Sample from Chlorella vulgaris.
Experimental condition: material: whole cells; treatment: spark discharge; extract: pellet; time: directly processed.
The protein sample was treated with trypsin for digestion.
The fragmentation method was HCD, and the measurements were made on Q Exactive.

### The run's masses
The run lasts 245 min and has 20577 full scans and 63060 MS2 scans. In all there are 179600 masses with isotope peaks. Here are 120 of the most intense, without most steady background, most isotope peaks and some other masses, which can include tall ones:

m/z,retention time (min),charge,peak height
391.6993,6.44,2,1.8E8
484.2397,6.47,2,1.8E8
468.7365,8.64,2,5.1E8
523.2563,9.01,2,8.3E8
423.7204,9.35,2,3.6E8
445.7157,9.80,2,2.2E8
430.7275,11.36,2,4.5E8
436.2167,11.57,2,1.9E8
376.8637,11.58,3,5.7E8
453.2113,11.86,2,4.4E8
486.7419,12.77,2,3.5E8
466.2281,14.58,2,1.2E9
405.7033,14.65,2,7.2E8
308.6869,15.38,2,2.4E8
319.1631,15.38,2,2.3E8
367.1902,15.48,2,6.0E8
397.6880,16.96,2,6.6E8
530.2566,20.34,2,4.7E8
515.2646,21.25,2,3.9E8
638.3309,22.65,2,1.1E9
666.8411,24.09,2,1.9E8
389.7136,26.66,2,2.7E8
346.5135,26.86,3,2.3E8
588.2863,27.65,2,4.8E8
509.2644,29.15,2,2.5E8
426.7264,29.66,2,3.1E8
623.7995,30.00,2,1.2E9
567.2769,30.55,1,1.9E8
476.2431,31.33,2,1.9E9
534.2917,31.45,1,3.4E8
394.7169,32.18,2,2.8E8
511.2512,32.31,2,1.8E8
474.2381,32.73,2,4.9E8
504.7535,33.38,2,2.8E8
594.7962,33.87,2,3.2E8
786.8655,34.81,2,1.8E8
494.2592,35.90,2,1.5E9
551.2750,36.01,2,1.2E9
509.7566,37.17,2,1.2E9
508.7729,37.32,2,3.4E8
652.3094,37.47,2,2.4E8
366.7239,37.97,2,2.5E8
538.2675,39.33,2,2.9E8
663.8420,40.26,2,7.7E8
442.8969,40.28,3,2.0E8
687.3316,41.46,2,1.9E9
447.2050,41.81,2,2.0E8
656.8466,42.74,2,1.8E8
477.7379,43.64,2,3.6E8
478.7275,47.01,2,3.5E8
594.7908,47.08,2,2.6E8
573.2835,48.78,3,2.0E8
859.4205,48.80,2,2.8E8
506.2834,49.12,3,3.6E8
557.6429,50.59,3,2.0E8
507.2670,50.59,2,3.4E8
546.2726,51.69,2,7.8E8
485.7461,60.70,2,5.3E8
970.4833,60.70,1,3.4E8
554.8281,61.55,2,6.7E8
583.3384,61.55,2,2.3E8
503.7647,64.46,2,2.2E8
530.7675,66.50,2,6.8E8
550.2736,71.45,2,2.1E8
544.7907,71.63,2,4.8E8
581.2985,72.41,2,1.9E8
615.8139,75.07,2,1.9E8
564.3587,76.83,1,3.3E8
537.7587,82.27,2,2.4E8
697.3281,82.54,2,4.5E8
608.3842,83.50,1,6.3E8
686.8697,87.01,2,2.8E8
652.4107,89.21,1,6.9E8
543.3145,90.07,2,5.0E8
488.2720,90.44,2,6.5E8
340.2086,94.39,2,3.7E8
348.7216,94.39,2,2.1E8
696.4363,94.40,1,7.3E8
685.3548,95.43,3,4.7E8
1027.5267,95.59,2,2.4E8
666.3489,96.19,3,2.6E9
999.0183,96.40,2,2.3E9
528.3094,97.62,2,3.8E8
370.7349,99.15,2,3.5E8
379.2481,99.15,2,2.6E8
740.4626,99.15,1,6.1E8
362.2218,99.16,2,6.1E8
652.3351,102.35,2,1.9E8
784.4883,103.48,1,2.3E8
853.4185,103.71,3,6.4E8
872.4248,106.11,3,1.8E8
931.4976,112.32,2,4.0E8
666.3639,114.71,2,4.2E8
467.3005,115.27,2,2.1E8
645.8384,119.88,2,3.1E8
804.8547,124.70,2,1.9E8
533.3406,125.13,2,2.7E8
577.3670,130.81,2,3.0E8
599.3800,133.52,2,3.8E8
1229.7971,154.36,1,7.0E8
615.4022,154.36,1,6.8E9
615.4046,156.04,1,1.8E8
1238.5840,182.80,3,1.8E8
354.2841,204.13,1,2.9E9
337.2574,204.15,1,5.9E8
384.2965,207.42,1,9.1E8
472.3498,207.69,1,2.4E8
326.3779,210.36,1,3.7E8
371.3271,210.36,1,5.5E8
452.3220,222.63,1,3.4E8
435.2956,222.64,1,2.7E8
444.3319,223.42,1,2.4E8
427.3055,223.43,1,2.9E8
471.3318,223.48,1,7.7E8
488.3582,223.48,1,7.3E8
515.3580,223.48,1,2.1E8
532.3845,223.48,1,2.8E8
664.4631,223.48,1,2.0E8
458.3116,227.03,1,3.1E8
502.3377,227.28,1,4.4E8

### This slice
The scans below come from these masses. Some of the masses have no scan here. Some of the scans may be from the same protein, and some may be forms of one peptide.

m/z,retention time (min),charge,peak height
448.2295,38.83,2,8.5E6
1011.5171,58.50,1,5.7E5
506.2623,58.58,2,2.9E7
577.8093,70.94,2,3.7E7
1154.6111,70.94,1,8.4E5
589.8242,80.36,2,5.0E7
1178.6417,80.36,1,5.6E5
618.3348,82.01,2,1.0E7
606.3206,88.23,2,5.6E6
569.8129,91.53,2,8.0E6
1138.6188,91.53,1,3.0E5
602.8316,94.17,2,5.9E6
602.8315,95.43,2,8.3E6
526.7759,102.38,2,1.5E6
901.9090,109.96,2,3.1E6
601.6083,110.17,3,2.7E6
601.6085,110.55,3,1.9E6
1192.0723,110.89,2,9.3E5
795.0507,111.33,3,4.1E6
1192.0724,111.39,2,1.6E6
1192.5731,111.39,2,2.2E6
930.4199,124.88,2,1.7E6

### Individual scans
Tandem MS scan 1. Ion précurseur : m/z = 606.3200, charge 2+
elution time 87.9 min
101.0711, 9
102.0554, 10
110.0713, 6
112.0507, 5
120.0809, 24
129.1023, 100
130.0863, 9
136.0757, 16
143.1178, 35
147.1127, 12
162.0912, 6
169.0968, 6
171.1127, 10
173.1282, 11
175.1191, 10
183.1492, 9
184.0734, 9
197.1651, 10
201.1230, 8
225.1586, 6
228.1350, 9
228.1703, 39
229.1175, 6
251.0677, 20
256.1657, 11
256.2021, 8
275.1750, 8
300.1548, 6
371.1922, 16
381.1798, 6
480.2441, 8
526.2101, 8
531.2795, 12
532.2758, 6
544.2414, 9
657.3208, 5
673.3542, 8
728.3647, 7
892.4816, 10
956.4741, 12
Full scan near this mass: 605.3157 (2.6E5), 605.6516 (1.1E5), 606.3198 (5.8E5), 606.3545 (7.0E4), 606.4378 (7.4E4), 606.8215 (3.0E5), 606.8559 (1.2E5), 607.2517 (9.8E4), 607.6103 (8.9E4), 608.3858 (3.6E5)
Best candidate: [+57.0215]-VVDLAIYM[+15.9949]SK, favoured
From: Glyceraldehyde-3-phosphate dehydrogenase (D9Q98_008926, A0A9D4YTN3), if the peptide is right
Peak labels:
a1	129.1023
y1-17	130.0863
Imm-Y	136.0757
y1	147.1127
internal DL-28	201.1230
a2	228.1703
internal DL	229.1175
b2	256.1657
internal DLA	300.1548
b3	371.1922
y3	381.1798
y4-64	480.2441
y4	544.2414
y5	657.3208
y6	728.3647
y8-64	892.4816
y8	956.4741

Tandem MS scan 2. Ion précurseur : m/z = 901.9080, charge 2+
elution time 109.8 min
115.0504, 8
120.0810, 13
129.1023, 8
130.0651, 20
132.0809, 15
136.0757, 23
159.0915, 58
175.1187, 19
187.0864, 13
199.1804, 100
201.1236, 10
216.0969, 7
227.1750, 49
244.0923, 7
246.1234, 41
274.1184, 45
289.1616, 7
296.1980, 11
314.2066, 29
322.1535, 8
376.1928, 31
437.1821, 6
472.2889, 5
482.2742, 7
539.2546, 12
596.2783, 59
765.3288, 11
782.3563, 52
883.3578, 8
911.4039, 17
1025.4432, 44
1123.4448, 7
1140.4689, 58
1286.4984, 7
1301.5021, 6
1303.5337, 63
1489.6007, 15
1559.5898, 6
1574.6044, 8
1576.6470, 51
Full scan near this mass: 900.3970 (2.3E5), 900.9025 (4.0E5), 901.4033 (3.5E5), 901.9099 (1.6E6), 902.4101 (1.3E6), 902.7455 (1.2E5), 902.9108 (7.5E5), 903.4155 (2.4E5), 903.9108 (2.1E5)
Best candidate: LISWYDNEWGYSNR, secure
From: Glyceraldehyde-3-phosphate dehydrogenase (D9Q98_008926, A0A9D4YTN3)
Peak labels:
Imm-Y	136.0757
Imm-W	159.0915
y1	175.1187
a2	199.1804
internal IS	201.1236
internal NE-28	216.0969
b2	227.1750
internal NE	244.0923
internal SW-28	246.1234
internal SW	274.1184
y2	289.1616
b3-18	296.1980
b3	314.2066
y3	376.1928
internal SWY	437.1821
b4-18	482.2742
y4	539.2546
y5	596.2783
y6-17	765.3288
y6	782.3563
y7	911.4039
y8	1025.4432
y9-17	1123.4448
y9	1140.4689
y10-17	1286.4984
y10	1303.5337
y11	1489.6007
y12	1576.6470

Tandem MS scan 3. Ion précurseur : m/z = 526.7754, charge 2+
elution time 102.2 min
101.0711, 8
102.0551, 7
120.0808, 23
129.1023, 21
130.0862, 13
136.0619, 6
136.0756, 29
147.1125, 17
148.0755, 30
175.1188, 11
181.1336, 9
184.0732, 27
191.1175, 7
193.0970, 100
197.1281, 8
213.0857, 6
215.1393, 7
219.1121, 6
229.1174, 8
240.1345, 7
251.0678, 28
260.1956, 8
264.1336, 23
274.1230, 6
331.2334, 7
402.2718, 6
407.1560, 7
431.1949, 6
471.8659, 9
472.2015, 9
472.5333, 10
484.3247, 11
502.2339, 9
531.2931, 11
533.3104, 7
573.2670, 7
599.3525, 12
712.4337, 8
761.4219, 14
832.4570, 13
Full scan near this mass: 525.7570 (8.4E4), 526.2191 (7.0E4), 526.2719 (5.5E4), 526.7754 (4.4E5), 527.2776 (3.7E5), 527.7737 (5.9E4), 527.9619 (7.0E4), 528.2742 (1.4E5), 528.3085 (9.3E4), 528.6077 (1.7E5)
Best candidate: [+57.0215]-YADIMAALK, probable
From: Glyceraldehyde-3-phosphate dehydrogenase (D9Q98_008926, A0A9D4YTN3)
Peak labels:
y1-18	129.1023
y1-17	130.0862
Imm-Y	136.0756
y1	147.1125
a1	193.0970
internal DI	229.1174
y2	260.1956
a2	264.1336
internal MAA	274.1230
y3	331.2334
y4	402.2718
b3	407.1560
internal ADIM	431.1949
b4-18	502.2339
y5	533.3104
y7	761.4219
y8	832.4570

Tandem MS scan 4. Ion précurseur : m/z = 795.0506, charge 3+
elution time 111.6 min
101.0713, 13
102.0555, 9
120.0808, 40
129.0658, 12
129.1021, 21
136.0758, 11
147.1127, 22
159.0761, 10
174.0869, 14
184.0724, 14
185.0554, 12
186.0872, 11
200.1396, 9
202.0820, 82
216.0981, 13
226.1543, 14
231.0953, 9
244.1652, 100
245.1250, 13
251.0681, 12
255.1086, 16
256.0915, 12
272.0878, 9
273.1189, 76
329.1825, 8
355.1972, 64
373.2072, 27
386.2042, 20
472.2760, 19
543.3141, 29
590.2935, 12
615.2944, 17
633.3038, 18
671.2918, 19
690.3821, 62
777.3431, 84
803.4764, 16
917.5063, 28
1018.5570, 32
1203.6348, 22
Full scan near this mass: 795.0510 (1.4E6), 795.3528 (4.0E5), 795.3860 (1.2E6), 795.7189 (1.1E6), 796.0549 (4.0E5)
Best candidate: NSALGFTESDSAGQTNIFAVEPK, secure
From: Uncharacterized protein (D9Q98_009649, A0A9D4TES5)
Peak labels:
Imm-Q	101.0713
Imm-E	102.0555
Imm-F	120.0808
internal AG	129.0658
y1-18	129.1021
y1	147.1127
internal SA	159.0761
a2	174.0869
b2-18	184.0724
b2-17	185.0554
internal GQ	186.0872
b2	202.0820
internal TN	216.0981
y2-18	226.1543
internal TE	231.0953
y2	244.1652
a3	245.1250
b3-18	255.1086
b3-17	256.0915
b3	273.1189
internal TNI	329.1825
y3-18	355.1972
y3	373.2072
b4	386.2042
y4	472.2760
y5	543.3141
b6	590.2935
y6	690.3821
y8	917.5063
y9	1018.5570
y11	1203.6348

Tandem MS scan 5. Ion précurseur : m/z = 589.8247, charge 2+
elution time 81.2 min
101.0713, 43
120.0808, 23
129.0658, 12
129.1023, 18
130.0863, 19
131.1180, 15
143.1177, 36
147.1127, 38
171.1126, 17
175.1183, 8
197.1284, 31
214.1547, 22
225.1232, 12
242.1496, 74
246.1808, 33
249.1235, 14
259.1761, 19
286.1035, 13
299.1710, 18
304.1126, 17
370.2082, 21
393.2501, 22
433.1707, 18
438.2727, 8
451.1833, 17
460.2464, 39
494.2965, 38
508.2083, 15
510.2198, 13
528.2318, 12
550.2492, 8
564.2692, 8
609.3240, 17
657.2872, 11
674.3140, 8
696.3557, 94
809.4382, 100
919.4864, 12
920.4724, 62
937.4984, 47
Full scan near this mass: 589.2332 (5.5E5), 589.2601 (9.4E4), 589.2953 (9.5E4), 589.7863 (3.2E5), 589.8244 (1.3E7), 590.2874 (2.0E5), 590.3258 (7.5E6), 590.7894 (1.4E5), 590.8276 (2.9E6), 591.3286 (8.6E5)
Best candidate: AGIQLSDTFVK, secure
From: Glyceraldehyde-3-phosphate dehydrogenase (D9Q98_008926, A0A9D4YTN3)
Peak labels:
a2	101.0713
Imm-F	120.0808
b2	129.0658
y1-18	129.1023
y1-17	130.0863
internal GI-28	143.1177
y1	147.1127
internal GI	171.1126
a3	214.1547
b3	242.1496
y2	246.1808
internal TF	249.1235
internal SDT-18	286.1035
internal GIQ	299.1710
internal SDT	304.1126
b4	370.2082
y3	393.2501
internal SDTF	451.1833
y8-18^2	460.2464
y4	494.2965
y5	609.3240
y6	696.3557
y7	809.4382
y8-18	919.4864
y8-17	920.4724
y8	937.4984

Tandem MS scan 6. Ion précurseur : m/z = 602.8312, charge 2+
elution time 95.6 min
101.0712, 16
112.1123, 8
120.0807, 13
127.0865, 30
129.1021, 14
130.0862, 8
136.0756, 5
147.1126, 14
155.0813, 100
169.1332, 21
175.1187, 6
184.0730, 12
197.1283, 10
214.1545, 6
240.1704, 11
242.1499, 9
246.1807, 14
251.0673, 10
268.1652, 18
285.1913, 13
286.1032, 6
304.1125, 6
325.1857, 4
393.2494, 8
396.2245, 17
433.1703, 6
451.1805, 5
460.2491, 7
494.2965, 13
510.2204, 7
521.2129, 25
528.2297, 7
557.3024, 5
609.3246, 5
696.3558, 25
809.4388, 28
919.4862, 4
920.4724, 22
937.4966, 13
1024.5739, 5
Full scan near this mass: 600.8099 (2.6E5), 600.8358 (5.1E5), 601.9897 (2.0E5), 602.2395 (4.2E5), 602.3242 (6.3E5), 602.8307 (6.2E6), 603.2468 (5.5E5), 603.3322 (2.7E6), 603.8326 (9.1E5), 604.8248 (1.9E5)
Relative to scan 5, this peptide measures about 26.01 Da heavier. The peaks in common include that scan's y1, y2, y3, y4, y5, y6, y7 and y8. Moved by the same mass: scan 5's b2 to 155.0813, b3 to 268.1652, b4 to 396.2245.
Best candidate: [+26.0157]-AGIQLSDTFVK, probable
From: Glyceraldehyde-3-phosphate dehydrogenase (D9Q98_008926, A0A9D4YTN3)
Peak labels:
Imm-Q	101.0712
Imm-F	120.0807
a2	127.0865
y1-18	129.1021
y1-17	130.0862
y1	147.1126
b2	155.0813
internal IQ-28	214.1545
a3	240.1704
internal IQ	242.1499
y2	246.1807
b3	268.1652
internal SDT-18	286.1032
internal SDT	304.1125
y3	393.2494
b4	396.2245
internal SDTF	451.1805
y8-18^2	460.2491
y4	494.2965
y5	609.3246
y6	696.3558
y7	809.4388
y8-18	919.4862
y8-17	920.4724
y8	937.4966

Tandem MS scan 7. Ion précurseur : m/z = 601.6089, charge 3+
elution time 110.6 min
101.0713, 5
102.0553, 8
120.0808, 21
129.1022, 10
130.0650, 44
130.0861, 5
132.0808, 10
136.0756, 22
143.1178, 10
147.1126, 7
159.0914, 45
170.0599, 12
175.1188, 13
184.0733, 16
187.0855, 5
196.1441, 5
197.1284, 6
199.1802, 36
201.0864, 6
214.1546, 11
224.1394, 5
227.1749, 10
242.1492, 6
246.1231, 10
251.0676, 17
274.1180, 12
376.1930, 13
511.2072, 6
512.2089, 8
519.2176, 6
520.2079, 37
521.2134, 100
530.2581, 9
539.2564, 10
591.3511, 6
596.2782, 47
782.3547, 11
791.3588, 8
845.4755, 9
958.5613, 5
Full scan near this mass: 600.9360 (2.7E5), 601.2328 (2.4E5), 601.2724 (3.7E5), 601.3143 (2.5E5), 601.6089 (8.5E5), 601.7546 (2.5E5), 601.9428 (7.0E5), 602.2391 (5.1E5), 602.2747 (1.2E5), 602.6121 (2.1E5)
Same neutral mass as scan 2, at another charge. Shared peaks include that scan's b2, y1, y3, y4, y5 and y6.
Best candidate: LISWYDNEWGYSNR, probable
From: Glyceraldehyde-3-phosphate dehydrogenase (D9Q98_008926, A0A9D4YTN3)
Peak labels:
Imm-E	102.0553
Imm-Y	136.0756
Imm-W	159.0914
y1	175.1188
a2	199.1802
b2	227.1749
y3	376.1930
y4	539.2564
y5	596.2782
y6	782.3547

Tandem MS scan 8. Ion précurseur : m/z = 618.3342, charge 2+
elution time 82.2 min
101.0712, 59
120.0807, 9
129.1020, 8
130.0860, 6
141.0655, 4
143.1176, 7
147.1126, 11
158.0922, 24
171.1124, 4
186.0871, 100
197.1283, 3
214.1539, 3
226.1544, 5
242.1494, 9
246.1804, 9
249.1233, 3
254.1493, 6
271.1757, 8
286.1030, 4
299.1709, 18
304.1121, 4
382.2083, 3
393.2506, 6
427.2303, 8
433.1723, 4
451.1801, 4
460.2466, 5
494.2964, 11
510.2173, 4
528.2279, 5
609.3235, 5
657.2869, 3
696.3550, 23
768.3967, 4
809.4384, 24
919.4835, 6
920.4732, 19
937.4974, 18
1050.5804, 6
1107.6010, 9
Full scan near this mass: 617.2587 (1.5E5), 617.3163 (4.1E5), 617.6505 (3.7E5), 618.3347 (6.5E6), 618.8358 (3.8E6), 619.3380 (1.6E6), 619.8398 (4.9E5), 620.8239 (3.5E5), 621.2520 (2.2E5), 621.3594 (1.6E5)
Relative to scan 5, the neutral mass is about 57.02 Da heavier. Recurring here: that scan's y1, y2, y3, y4, y5, y6, y7 and y8. Shifted by that mass: scan 5's b2 to 186.0871, b3 to 299.1709, b4 to 427.2303.
Best candidate: [+57.0215]-AGIQLSDTFVK, probable
From: Glyceraldehyde-3-phosphate dehydrogenase (D9Q98_008926, A0A9D4YTN3)
Peak labels:
a1	101.0712
Imm-F	120.0807
y1-18	129.1020
y1-17	130.0860
internal GI-28	143.1176
y1	147.1126
a2	158.0922
internal GI	171.1124
b2	186.0871
internal IQ-28	214.1539
internal IQ	242.1494
y2	246.1804
internal TF	249.1233
a3	271.1757
internal SDT-18	286.1030
b3	299.1709
internal SDT	304.1121
y3	393.2506
b4	427.2303
internal SDTF	451.1801
y8-18^2	460.2466
y4	494.2964
y5	609.3235
y6	696.3550
y7	809.4384
y8-18	919.4835
y8-17	920.4732
y8	937.4974
y9	1050.5804
y10	1107.6010

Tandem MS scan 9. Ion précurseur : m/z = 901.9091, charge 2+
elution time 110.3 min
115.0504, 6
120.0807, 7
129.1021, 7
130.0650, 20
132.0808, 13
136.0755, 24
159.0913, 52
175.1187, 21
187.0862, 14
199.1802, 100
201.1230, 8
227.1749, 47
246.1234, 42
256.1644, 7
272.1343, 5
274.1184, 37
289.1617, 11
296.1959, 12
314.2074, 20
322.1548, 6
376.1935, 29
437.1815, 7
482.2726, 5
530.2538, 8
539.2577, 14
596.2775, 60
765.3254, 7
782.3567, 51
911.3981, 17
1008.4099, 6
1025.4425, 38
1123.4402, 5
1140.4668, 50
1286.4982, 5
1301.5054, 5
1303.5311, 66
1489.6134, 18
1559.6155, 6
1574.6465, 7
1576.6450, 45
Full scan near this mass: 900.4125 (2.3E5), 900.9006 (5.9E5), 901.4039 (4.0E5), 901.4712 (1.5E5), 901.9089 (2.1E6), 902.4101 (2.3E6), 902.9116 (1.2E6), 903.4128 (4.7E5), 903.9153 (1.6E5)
Same neutral mass as scan 7, at another charge and at about the same time. Recurring here: scan 7's b2, y1, y3, y4, y5 and y6.
Best candidate: LISWYDNEWGYSNR, secure
From: Glyceraldehyde-3-phosphate dehydrogenase (D9Q98_008926, A0A9D4YTN3)
Peak labels:
Imm-Y	136.0755
Imm-W	159.0913
y1	175.1187
a2	199.1802
internal IS	201.1230
b2	227.1749
internal SW-28	246.1234
y2-17	272.1343
internal SW	274.1184
y2	289.1617
b3-18	296.1959
b3	314.2074
y3	376.1935
internal SWY	437.1815
b4-18	482.2726
y4	539.2577
y5	596.2775
y6-17	765.3254
y6	782.3567
y7	911.3981
y8-17	1008.4099
y8	1025.4425
y9-17	1123.4402
y9	1140.4668
y10-17	1286.4982
y10	1303.5311
y11	1489.6134
y12-17	1559.6155
y12	1576.6450

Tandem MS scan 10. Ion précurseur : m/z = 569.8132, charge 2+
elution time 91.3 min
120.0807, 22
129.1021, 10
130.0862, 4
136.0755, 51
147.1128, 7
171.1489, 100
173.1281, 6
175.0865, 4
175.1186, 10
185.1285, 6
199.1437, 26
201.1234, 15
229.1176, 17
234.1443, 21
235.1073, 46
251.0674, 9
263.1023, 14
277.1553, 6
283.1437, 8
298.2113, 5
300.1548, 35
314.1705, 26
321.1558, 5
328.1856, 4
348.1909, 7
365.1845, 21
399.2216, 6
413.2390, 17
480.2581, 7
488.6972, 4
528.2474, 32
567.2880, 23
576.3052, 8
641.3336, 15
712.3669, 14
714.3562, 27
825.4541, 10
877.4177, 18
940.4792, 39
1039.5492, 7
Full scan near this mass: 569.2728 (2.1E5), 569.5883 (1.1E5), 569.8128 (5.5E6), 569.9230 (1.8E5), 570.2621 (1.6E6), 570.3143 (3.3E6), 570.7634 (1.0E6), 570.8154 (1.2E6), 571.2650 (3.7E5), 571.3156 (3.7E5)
Best candidate: VVDLAIYMSK, secure
From: Glyceraldehyde-3-phosphate dehydrogenase (D9Q98_008926, A0A9D4YTN3)
Peak labels:
y1-18	129.1021
y1-17	130.0862
Imm-Y	136.0755
y1	147.1128
a2	171.1489
internal LA	185.1285
b2	199.1437
internal DL-28	201.1234
internal DL	229.1176
y2	234.1443
internal IY	277.1553
internal LAI	298.2113
internal DLA	300.1548
b3	314.1705
internal VDL	328.1856
internal AIY	348.1909
y3	365.1845
internal VDLA	399.2216
internal DLAI	413.2390
y4	528.2474
y5	641.3336
y6	712.3669
y7	825.4541
y8	940.4792
y9	1039.5492

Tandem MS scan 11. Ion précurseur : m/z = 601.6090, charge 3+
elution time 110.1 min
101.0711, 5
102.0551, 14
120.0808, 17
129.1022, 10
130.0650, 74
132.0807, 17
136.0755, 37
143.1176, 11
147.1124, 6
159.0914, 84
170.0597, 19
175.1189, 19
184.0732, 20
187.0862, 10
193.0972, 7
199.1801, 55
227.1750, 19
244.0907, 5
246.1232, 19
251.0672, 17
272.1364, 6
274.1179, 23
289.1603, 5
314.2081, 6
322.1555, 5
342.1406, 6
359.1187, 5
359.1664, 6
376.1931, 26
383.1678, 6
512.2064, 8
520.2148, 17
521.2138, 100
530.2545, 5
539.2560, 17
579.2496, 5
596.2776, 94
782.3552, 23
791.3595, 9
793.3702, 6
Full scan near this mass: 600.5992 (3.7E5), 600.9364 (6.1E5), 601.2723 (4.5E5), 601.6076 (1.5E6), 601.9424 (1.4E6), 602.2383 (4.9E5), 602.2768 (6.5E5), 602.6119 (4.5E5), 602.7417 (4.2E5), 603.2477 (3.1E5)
Same precursor as scan 7. Shared peaks include that scan's b2, y1, y3, y4, y5 and y6.
Best candidate: LISWYDNEWGYSNR, secure
From: Glyceraldehyde-3-phosphate dehydrogenase (D9Q98_008926, A0A9D4YTN3)
Peak labels:
Imm-E	102.0551
Imm-Y	136.0755
Imm-W	159.0914
y1	175.1189
a2	199.1801
b2	227.1750
internal NE	244.0907
internal SW-28	246.1232
y2-17	272.1364
internal SW	274.1179
y2	289.1603
b3	314.2081
internal DNE	359.1187
y3-17	359.1664
y3	376.1931
y6-17^2	383.1678
y4	539.2560
y5-17	579.2496
y5	596.2776
y6	782.3552

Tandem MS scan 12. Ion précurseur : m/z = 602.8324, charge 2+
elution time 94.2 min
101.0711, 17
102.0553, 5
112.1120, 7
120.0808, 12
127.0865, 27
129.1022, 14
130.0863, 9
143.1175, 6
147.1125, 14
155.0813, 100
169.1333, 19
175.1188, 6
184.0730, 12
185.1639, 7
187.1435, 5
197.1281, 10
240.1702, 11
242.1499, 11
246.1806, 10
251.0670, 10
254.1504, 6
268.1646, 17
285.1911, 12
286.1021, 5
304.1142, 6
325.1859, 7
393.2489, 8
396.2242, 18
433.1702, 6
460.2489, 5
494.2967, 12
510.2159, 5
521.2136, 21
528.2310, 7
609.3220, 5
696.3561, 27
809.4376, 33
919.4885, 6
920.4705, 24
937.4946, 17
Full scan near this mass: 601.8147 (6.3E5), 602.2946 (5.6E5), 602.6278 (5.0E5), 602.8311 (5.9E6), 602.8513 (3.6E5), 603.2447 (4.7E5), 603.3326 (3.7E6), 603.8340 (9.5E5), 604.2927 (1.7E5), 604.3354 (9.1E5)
The same precursor as scan 6. Shared peaks include scan 6's y1, y2, y3, y4, y5, y6, y7 and y8.
Best candidate: [+26.0157]-AGIQLSDTFVK, probable
From: Glyceraldehyde-3-phosphate dehydrogenase (D9Q98_008926, A0A9D4YTN3)
Peak labels:
Imm-Q	101.0711
Imm-F	120.0808
a2	127.0865
y1-18	129.1022
y1-17	130.0863
y1	147.1125
b2	155.0813
a3	240.1702
internal IQ	242.1499
y2	246.1806
b3	268.1646
internal SDT-18	286.1021
internal SDT	304.1142
y3	393.2489
b4	396.2242
y8-18^2	460.2489
y4	494.2967
y5	609.3220
y6	696.3561
y7	809.4376
y8-18	919.4885
y8-17	920.4705
y8	937.4946

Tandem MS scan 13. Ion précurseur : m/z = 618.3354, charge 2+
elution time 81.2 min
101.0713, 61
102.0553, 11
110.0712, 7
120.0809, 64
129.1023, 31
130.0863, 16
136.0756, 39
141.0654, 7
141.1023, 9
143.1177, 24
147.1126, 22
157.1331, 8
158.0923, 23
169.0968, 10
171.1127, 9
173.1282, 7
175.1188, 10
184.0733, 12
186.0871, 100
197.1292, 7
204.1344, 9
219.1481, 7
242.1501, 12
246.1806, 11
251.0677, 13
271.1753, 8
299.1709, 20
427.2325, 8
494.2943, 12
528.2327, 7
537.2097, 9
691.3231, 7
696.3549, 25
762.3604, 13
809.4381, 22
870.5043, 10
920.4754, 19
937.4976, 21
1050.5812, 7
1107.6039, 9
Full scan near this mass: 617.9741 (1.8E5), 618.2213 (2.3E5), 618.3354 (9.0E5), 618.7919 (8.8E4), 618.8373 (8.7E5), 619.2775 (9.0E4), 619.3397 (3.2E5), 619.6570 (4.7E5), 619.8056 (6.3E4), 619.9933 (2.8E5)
The same precursor as scan 8. Shared peaks include that scan's y1, y2, y4, y6, y7, y8, y9 and y10.
Best candidate: [+57.0215]-AGIQLSDTFVK, probable
From: Glyceraldehyde-3-phosphate dehydrogenase (D9Q98_008926, A0A9D4YTN3)
Peak labels:
a1	101.0713
Imm-F	120.0809
y1-18	129.1023
y1-17	130.0863
internal GI-28	143.1177
y1	147.1126
a2	158.0923
internal GI	171.1127
b2	186.0871
internal IQ	242.1501
y2	246.1806
a3	271.1753
b3	299.1709
b4	427.2325
y4	494.2943
y6	696.3549
y7	809.4381
y8-17	920.4754
y8	937.4976
y9	1050.5812
y10	1107.6039

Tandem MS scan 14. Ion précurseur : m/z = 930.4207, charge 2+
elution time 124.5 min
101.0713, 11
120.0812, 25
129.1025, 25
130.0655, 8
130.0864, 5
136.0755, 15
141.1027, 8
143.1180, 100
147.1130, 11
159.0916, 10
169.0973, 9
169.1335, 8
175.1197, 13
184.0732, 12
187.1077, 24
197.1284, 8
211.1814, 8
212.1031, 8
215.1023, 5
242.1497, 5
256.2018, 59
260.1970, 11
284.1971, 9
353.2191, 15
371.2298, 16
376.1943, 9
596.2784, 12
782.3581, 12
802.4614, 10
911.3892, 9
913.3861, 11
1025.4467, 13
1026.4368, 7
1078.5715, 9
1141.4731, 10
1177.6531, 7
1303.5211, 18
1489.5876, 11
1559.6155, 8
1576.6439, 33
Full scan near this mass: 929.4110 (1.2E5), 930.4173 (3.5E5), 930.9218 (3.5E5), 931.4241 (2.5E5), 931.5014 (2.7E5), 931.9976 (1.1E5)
Compared with scan 11, the neutral mass is about 57.02 Da heavier. Shared peaks include that scan's y1, y3, y5 and y6. Shifted by that mass: scan 11's b2 to 284.1971, b3 to 371.2298.
Best candidate: [+57.0215]-LISWYDNEWGYSNR, favoured
From: Glyceraldehyde-3-phosphate dehydrogenase (D9Q98_008926, A0A9D4YTN3), if the peptide is right
Peak labels:
Imm-Y	136.0755
a1	143.1180
Imm-W	159.0916
y1	175.1197
a2	256.2018
b2	284.1971
b3-18	353.2191
b3	371.2298
y3	376.1943
y5	596.2784
y6	782.3581
y7	911.3892
y8	1025.4467
y10	1303.5211
y12-17	1559.6155
y12	1576.6439

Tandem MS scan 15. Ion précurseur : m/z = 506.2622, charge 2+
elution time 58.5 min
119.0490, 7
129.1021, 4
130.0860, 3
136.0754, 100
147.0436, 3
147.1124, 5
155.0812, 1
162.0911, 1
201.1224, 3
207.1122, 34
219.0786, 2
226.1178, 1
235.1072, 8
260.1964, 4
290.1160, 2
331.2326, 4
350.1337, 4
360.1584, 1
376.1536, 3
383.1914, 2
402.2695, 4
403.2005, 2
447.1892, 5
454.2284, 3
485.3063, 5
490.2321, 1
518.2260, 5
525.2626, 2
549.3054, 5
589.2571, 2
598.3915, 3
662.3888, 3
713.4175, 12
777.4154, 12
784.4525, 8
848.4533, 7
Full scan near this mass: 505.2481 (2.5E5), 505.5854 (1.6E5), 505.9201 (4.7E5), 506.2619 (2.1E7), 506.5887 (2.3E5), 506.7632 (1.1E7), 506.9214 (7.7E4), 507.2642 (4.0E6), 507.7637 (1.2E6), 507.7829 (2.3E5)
Against scan 3, the neutral mass is about 41.03 Da lighter. The peaks in common include that scan's y1, y2, y3 and y4.
Best candidate: YADIM[+15.9949]AALK, secure
From: Glyceraldehyde-3-phosphate dehydrogenase (D9Q98_008926, A0A9D4YTN3)
Peak labels:
y1-18	129.1021
y1-17	130.0860
Imm-Y	136.0754
y1	147.1124
a2	207.1122
internal M[+15.9949]A	219.0786
b2	235.1072
y2	260.1964
internal M[+15.9949]AA	290.1160
y3	331.2326
b3	350.1337
internal DIM[+15.9949]	376.1536
y4	402.2695
internal IM[+15.9949]AA	403.2005
internal ADIM[+15.9949]	447.1892
y5-64	485.3063
y5	549.3054
y6-64	598.3915
y6	662.3888
y7-64	713.4175
y7	777.4154
y8-64	784.4525
y8	848.4533

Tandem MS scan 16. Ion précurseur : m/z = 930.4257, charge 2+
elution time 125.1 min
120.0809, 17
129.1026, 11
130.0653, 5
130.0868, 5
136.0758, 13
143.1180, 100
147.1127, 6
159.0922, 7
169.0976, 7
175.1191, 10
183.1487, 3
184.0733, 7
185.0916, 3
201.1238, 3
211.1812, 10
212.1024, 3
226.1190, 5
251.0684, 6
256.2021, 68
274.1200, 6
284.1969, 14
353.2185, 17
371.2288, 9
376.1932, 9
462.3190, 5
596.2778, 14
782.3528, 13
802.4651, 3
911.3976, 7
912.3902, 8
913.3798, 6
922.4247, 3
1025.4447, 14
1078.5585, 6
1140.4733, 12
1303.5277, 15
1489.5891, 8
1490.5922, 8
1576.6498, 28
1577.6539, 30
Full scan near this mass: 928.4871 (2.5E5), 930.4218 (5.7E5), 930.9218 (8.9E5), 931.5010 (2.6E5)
Compared with scan 11, this peptide measures about 57.03 Da heavier. Shared peaks include scan 11's y1, y3, y5 and y6.
Best candidate: [+57.0215]-LISWYDNEWGYSNR, favoured
From: Glyceraldehyde-3-phosphate dehydrogenase (D9Q98_008926, A0A9D4YTN3), if the peptide is right
Peak labels:
Imm-Y	136.0758
a1	143.1180
Imm-W	159.0922
y1	175.1191
internal IS	201.1238
a2	256.2021
internal SW	274.1200
b2	284.1969
b3-18	353.2185
b3	371.2288
y3	376.1932
y5	596.2778
y6	782.3528
y7	911.3976
y8	1025.4447
y9	1140.4733
y10	1303.5277
y12	1576.6498
y12 iso1	1577.6539

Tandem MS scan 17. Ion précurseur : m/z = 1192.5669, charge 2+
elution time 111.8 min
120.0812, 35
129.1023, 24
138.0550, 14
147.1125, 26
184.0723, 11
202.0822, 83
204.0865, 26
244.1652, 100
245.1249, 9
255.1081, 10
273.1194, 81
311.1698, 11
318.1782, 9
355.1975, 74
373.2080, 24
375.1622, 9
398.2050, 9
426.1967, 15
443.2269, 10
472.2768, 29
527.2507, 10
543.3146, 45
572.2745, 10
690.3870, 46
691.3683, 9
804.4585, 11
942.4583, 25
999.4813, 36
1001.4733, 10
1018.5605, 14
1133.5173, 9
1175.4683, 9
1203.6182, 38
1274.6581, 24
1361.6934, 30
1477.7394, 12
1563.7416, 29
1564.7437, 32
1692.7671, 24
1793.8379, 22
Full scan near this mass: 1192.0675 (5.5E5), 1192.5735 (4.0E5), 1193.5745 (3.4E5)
Best candidate: NSALGFTESDSAGQTNIFAVEPK picked at isotope +1, probable
From: Uncharacterized protein (D9Q98_009649, A0A9D4TES5)
Peak labels:
Imm-F	120.0812
y1-18	129.1023
y1	147.1125
b2-18	184.0723
b2	202.0822
y2	244.1652
a3	245.1249
b3-18	255.1081
b3	273.1194
internal LGF	318.1782
y3-18	355.1975
y3	373.2080
b5-17	426.1967
b5	443.2269
y4	472.2768
y5	543.3146
b6-18	572.2745
y6	690.3870
y19^2	999.4813
y9	1018.5605
y11	1203.6182
y12	1274.6581
y13	1361.6934
y15	1563.7416
y15 iso1	1564.7437
y17	1793.8379

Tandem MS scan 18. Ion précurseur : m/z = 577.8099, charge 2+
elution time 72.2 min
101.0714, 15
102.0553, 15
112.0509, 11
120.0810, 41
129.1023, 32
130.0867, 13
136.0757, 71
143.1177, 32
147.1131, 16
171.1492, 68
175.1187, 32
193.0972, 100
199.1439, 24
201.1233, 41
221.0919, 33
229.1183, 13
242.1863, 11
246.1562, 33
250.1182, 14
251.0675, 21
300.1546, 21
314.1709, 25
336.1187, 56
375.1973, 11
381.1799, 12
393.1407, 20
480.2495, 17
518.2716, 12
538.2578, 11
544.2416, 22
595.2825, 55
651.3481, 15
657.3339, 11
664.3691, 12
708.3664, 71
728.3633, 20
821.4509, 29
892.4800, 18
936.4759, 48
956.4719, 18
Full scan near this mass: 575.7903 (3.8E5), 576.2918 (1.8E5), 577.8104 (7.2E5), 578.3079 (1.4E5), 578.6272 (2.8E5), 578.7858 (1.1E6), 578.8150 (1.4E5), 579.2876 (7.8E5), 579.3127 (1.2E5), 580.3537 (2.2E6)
Against scan 10, the neutral mass is about 15.99 Da heavier. Shared peaks include that scan's b2, b3 and y1. Moved by the same mass: that scan's y3 to 381.1799, y4 to 544.2416, y5 to 657.3339, y6 to 728.3633, y8 to 956.4719.
Best candidate: VVDLAIYM[+15.9949]SK, secure
From: Glyceraldehyde-3-phosphate dehydrogenase (D9Q98_008926, A0A9D4YTN3)
Peak labels:
y1-18	129.1023
y1-17	130.0867
Imm-Y	136.0757
y1	147.1131
a2	171.1492
b2	199.1439
internal DLA	300.1546
b3	314.1709
y3	381.1799
y4	544.2416
y5	657.3339
y6-64	664.3691
y6	728.3633
y8-64	892.4800
y8	956.4719

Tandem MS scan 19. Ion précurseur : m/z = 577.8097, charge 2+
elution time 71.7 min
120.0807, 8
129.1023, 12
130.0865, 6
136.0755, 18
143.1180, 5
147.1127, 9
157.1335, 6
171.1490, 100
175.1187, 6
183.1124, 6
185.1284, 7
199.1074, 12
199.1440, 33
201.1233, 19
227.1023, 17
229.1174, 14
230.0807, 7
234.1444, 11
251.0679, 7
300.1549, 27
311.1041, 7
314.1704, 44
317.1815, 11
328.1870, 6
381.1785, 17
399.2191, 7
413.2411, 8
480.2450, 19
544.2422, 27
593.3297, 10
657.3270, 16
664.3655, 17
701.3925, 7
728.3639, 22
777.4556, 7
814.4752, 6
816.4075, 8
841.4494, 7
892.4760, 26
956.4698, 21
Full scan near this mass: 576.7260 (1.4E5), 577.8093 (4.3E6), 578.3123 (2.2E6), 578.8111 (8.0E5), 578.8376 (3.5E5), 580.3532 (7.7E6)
The same precursor as scan 18. Recurring here: scan 18's b2, b3, y1, y3, y4, y5, y6 and y8.
Best candidate: VVDLAIYM[+15.9949]SK, secure
From: Glyceraldehyde-3-phosphate dehydrogenase (D9Q98_008926, A0A9D4YTN3)
Peak labels:
y1-18	129.1023
y1-17	130.0865
Imm-Y	136.0755
y1	147.1127
internal LA-28	157.1335
a2	171.1490
internal LA	185.1284
b2	199.1440
internal DL-28	201.1233
internal DL	229.1174
y2	234.1444
internal DLA	300.1549
internal YM[+15.9949]	311.1041
b3	314.1704
y3-64	317.1815
internal VDL	328.1870
y3	381.1785
internal DLAI	413.2411
y4-64	480.2450
y4	544.2422
y5-64	593.3297
y5	657.3270
y6-64	664.3655
y6	728.3639
y7	841.4494
y8-64	892.4760
y8	956.4698

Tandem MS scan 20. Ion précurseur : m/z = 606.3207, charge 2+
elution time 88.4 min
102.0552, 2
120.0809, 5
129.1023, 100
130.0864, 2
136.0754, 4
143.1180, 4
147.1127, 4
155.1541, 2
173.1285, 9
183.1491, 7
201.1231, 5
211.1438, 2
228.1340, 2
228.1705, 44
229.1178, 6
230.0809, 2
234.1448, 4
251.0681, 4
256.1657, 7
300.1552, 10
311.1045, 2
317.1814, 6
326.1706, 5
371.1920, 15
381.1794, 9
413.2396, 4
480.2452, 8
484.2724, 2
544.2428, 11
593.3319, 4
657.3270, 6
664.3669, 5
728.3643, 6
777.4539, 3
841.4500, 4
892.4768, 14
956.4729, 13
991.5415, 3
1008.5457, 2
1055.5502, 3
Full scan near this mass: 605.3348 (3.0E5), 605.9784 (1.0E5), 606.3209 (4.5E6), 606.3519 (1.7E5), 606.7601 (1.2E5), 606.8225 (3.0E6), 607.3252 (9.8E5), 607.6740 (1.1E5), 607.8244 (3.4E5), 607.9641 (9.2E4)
Compared with scan 18, this peptide measures about 57.02 Da heavier. The peaks in common include that scan's y1, y3, y4, y5, y6 and y8. Moved by the same mass: scan 18's b2 to 256.1657, b3 to 371.1920.
Best candidate: [+57.0215]-VVDLAIYM[+15.9949]SK, probable
From: Glyceraldehyde-3-phosphate dehydrogenase (D9Q98_008926, A0A9D4YTN3)
Peak labels:
a1	129.1023
y1-17	130.0864
Imm-Y	136.0754
y1	147.1127
internal DL-28	201.1231
a2	228.1705
internal DL	229.1178
y2	234.1448
b2	256.1657
internal DLA	300.1552
internal YM[+15.9949]	311.1045
y3-64	317.1814
b3	371.1920
y3	381.1794
internal DLAI	413.2396
y4-64	480.2452
b4	484.2724
y4	544.2428
y5-64	593.3319
y5	657.3270
y6-64	664.3669
y6	728.3643
y7-64	777.4539
y7	841.4500
y8-64	892.4768
y8	956.4729
y9-64	991.5415
y9	1055.5502

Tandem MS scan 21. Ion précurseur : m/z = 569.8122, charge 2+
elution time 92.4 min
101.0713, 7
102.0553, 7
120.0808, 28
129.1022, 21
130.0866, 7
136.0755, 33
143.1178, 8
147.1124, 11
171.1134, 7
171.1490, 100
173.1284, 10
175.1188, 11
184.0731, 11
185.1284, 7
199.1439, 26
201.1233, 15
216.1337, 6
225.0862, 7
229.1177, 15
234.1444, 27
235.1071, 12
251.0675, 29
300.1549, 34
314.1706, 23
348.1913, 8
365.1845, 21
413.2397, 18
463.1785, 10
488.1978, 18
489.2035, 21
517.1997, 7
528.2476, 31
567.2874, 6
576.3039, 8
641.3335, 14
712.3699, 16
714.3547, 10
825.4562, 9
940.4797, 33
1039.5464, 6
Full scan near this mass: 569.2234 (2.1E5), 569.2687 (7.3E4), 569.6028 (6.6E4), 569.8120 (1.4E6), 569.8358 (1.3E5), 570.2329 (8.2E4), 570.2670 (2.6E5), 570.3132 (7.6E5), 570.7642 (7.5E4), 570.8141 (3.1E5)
The same precursor as scan 10. The peaks in common include that scan's y2, y3, y4, y5, y6, y7, y8 and y9.
Best candidate: VVDLAIYMSK, secure
From: Glyceraldehyde-3-phosphate dehydrogenase (D9Q98_008926, A0A9D4YTN3)
Peak labels:
y1-18	129.1022
y1-17	130.0866
Imm-Y	136.0755
y1	147.1124
a2	171.1490
internal LA	185.1284
b2	199.1439
internal DL-28	201.1233
y2-18	216.1337
internal DL	229.1177
y2	234.1444
internal DLA	300.1549
b3	314.1706
internal AIY	348.1913
y3	365.1845
internal DLAI	413.2397
y4	528.2476
y5	641.3335
y6	712.3699
y7	825.4562
y8	940.4797
y9	1039.5464

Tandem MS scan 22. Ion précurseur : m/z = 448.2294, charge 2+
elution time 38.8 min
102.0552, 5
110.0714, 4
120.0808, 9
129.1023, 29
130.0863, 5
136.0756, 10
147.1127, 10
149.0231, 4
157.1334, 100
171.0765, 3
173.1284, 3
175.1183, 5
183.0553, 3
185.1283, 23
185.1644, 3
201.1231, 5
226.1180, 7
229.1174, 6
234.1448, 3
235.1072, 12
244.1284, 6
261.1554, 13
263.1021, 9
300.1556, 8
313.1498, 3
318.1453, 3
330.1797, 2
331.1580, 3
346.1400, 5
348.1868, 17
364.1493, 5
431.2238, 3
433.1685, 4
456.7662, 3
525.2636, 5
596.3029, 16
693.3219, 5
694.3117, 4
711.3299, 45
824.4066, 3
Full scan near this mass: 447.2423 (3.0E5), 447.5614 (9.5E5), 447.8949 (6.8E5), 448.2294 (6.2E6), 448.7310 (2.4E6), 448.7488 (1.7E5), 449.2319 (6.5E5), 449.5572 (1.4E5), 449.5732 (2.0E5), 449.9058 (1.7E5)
Best candidate: ALDFTSNK, probable
From: Uncharacterized protein (D9Q98_009649, A0A9D4TES5)
Peak labels:
Imm-F	120.0808
y1-18	129.1023
y1-17	130.0863
y1	147.1127
a2	157.1334
b2	185.1283
internal LD-28	201.1231
internal LD	229.1174
internal DF-28	235.1072
y2-17	244.1284
y2	261.1554
internal DF	263.1021
b3	300.1556
y3-18	330.1797
y3-17	331.1580
internal DFT-18	346.1400
y3	348.1868
internal DFT	364.1493
y4-18	431.2238
y5	596.3029
y6-18	693.3219
y6	711.3299
y7	824.4066

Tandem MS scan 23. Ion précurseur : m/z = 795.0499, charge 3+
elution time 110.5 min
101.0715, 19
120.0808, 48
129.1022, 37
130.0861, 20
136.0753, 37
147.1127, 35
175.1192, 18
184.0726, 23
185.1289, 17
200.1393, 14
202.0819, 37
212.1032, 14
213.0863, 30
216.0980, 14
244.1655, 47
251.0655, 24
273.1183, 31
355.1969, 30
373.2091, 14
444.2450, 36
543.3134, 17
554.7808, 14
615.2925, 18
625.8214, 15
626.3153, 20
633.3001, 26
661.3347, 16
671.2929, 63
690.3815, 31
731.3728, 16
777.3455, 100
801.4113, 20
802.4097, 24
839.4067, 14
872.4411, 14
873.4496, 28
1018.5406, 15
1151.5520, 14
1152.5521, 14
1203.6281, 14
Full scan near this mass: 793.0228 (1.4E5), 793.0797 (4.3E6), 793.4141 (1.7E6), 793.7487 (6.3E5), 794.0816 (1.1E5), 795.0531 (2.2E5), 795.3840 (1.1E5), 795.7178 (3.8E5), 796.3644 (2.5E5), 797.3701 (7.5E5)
Same precursor as scan 4. Recurring here: scan 4's b2, b3, y1, y2, y3, y5, y6 and y11.
Best candidate: NSALGFTESDSAGQTNIFAVEPK, probable
From: Uncharacterized protein (D9Q98_009649, A0A9D4TES5)
Peak labels:
Imm-Q	101.0715
Imm-F	120.0808
y1-18	129.1022
y1-17	130.0861
y1	147.1127
b2-18	184.0726
b2	202.0819
internal SAG	216.0980
y2	244.1655
b3	273.1183
y3-18	355.1969
y3	373.2091
y5	543.3134
y6	690.3815
y11	1203.6281

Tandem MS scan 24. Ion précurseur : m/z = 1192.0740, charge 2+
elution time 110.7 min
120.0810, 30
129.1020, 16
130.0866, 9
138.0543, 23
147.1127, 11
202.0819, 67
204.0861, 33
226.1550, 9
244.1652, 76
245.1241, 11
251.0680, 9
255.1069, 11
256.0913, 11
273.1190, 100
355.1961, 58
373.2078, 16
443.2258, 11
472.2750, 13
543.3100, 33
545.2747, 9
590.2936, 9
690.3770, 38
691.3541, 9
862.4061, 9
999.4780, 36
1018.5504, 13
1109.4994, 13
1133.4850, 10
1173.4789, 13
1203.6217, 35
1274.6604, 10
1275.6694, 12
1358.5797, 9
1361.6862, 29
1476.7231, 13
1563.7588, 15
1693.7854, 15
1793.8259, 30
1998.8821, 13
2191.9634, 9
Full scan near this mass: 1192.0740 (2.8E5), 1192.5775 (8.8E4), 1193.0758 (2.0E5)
The same neutral mass as scan 4, at another charge. Shared peaks include scan 4's y1, y2, y3, y4, y5, y6, y9 and y11.
Best candidate: NSALGFTESDSAGQTNIFAVEPK, secure
From: Uncharacterized protein (D9Q98_009649, A0A9D4TES5)
Peak labels:
Imm-F	120.0810
y1-18	129.1020
y1-17	130.0866
y1	147.1127
b2	202.0819
y2-18	226.1550
y2	244.1652
a3	245.1241
b3-18	255.1069
b3-17	256.0913
b3	273.1190
y3-18	355.1961
y3	373.2078
b5	443.2258
y4	472.2750
y5	543.3100
b6	590.2936
y6	690.3770
b7	691.3541
y19^2	999.4780
y9	1018.5504
y11	1203.6217
y12	1274.6604
y12 iso1	1275.6694
y13	1361.6862
y14	1476.7231
y15	1563.7588
b17	1693.7854
y17	1793.8259

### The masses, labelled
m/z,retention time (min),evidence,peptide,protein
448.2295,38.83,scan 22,ALDFTSNK,Uncharacterized protein (A0A9D4TES5)
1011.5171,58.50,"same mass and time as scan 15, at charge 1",YADIM[+15.9949]AALK,Glyceraldehyde-3-phosphate dehydrogenase (A0A9D4YTN3)
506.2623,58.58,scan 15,YADIM[+15.9949]AALK,Glyceraldehyde-3-phosphate dehydrogenase (A0A9D4YTN3)
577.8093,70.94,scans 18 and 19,VVDLAIYM[+15.9949]SK,Glyceraldehyde-3-phosphate dehydrogenase (A0A9D4YTN3)
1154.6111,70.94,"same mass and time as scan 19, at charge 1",VVDLAIYM[+15.9949]SK,Glyceraldehyde-3-phosphate dehydrogenase (A0A9D4YTN3)
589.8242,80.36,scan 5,AGIQLSDTFVK,Glyceraldehyde-3-phosphate dehydrogenase (A0A9D4YTN3)
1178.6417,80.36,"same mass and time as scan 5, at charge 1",AGIQLSDTFVK,Glyceraldehyde-3-phosphate dehydrogenase (A0A9D4YTN3)
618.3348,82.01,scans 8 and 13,[+57.0215]-AGIQLSDTFVK,Glyceraldehyde-3-phosphate dehydrogenase (A0A9D4YTN3)
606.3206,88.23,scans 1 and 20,[+57.0215]-VVDLAIYM[+15.9949]SK,Glyceraldehyde-3-phosphate dehydrogenase (A0A9D4YTN3)
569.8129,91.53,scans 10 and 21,VVDLAIYMSK,Glyceraldehyde-3-phosphate dehydrogenase (A0A9D4YTN3)
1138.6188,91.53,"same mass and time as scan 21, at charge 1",VVDLAIYMSK,Glyceraldehyde-3-phosphate dehydrogenase (A0A9D4YTN3)
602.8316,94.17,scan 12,[+26.0157]-AGIQLSDTFVK,Glyceraldehyde-3-phosphate dehydrogenase (A0A9D4YTN3)
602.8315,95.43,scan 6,[+26.0157]-AGIQLSDTFVK,Glyceraldehyde-3-phosphate dehydrogenase (A0A9D4YTN3)
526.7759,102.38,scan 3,[+57.0215]-YADIMAALK,Glyceraldehyde-3-phosphate dehydrogenase (A0A9D4YTN3)
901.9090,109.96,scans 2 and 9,LISWYDNEWGYSNR,Glyceraldehyde-3-phosphate dehydrogenase (A0A9D4YTN3)
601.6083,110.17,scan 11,LISWYDNEWGYSNR,Glyceraldehyde-3-phosphate dehydrogenase (A0A9D4YTN3)
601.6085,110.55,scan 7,LISWYDNEWGYSNR,Glyceraldehyde-3-phosphate dehydrogenase (A0A9D4YTN3)
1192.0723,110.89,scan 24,NSALGFTESDSAGQTNIFAVEPK,Uncharacterized protein (A0A9D4TES5)
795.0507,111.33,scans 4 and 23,NSALGFTESDSAGQTNIFAVEPK,Uncharacterized protein (A0A9D4TES5)
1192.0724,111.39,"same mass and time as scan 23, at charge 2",NSALGFTESDSAGQTNIFAVEPK,Uncharacterized protein (A0A9D4TES5)
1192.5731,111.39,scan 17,NSALGFTESDSAGQTNIFAVEPK picked at isotope +1,Uncharacterized protein (A0A9D4TES5)
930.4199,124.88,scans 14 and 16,[+57.0215]-LISWYDNEWGYSNR (uncertain),"Glyceraldehyde-3-phosphate dehydrogenase (A0A9D4YTN3), if the peptide is right"

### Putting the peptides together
- Scans 2, 3, 5, 6, 7, 8, 9, 10, 11, 12, 13, 15, 18, 19, 20 and 21: 4 peptides of Glyceraldehyde-3-phosphate dehydrogenase (D9Q98_008926, A0A9D4YTN3). These scans cover residues 256-264 and 301-335 of its 337 residues. Scans 1, 14 and 16 may belong here too.
- Scans 4, 17, 22, 23 and 24: 2 peptides of Uncharacterized protein (D9Q98_009649, A0A9D4TES5). These scans cover residues 41-71 of its 151 residues.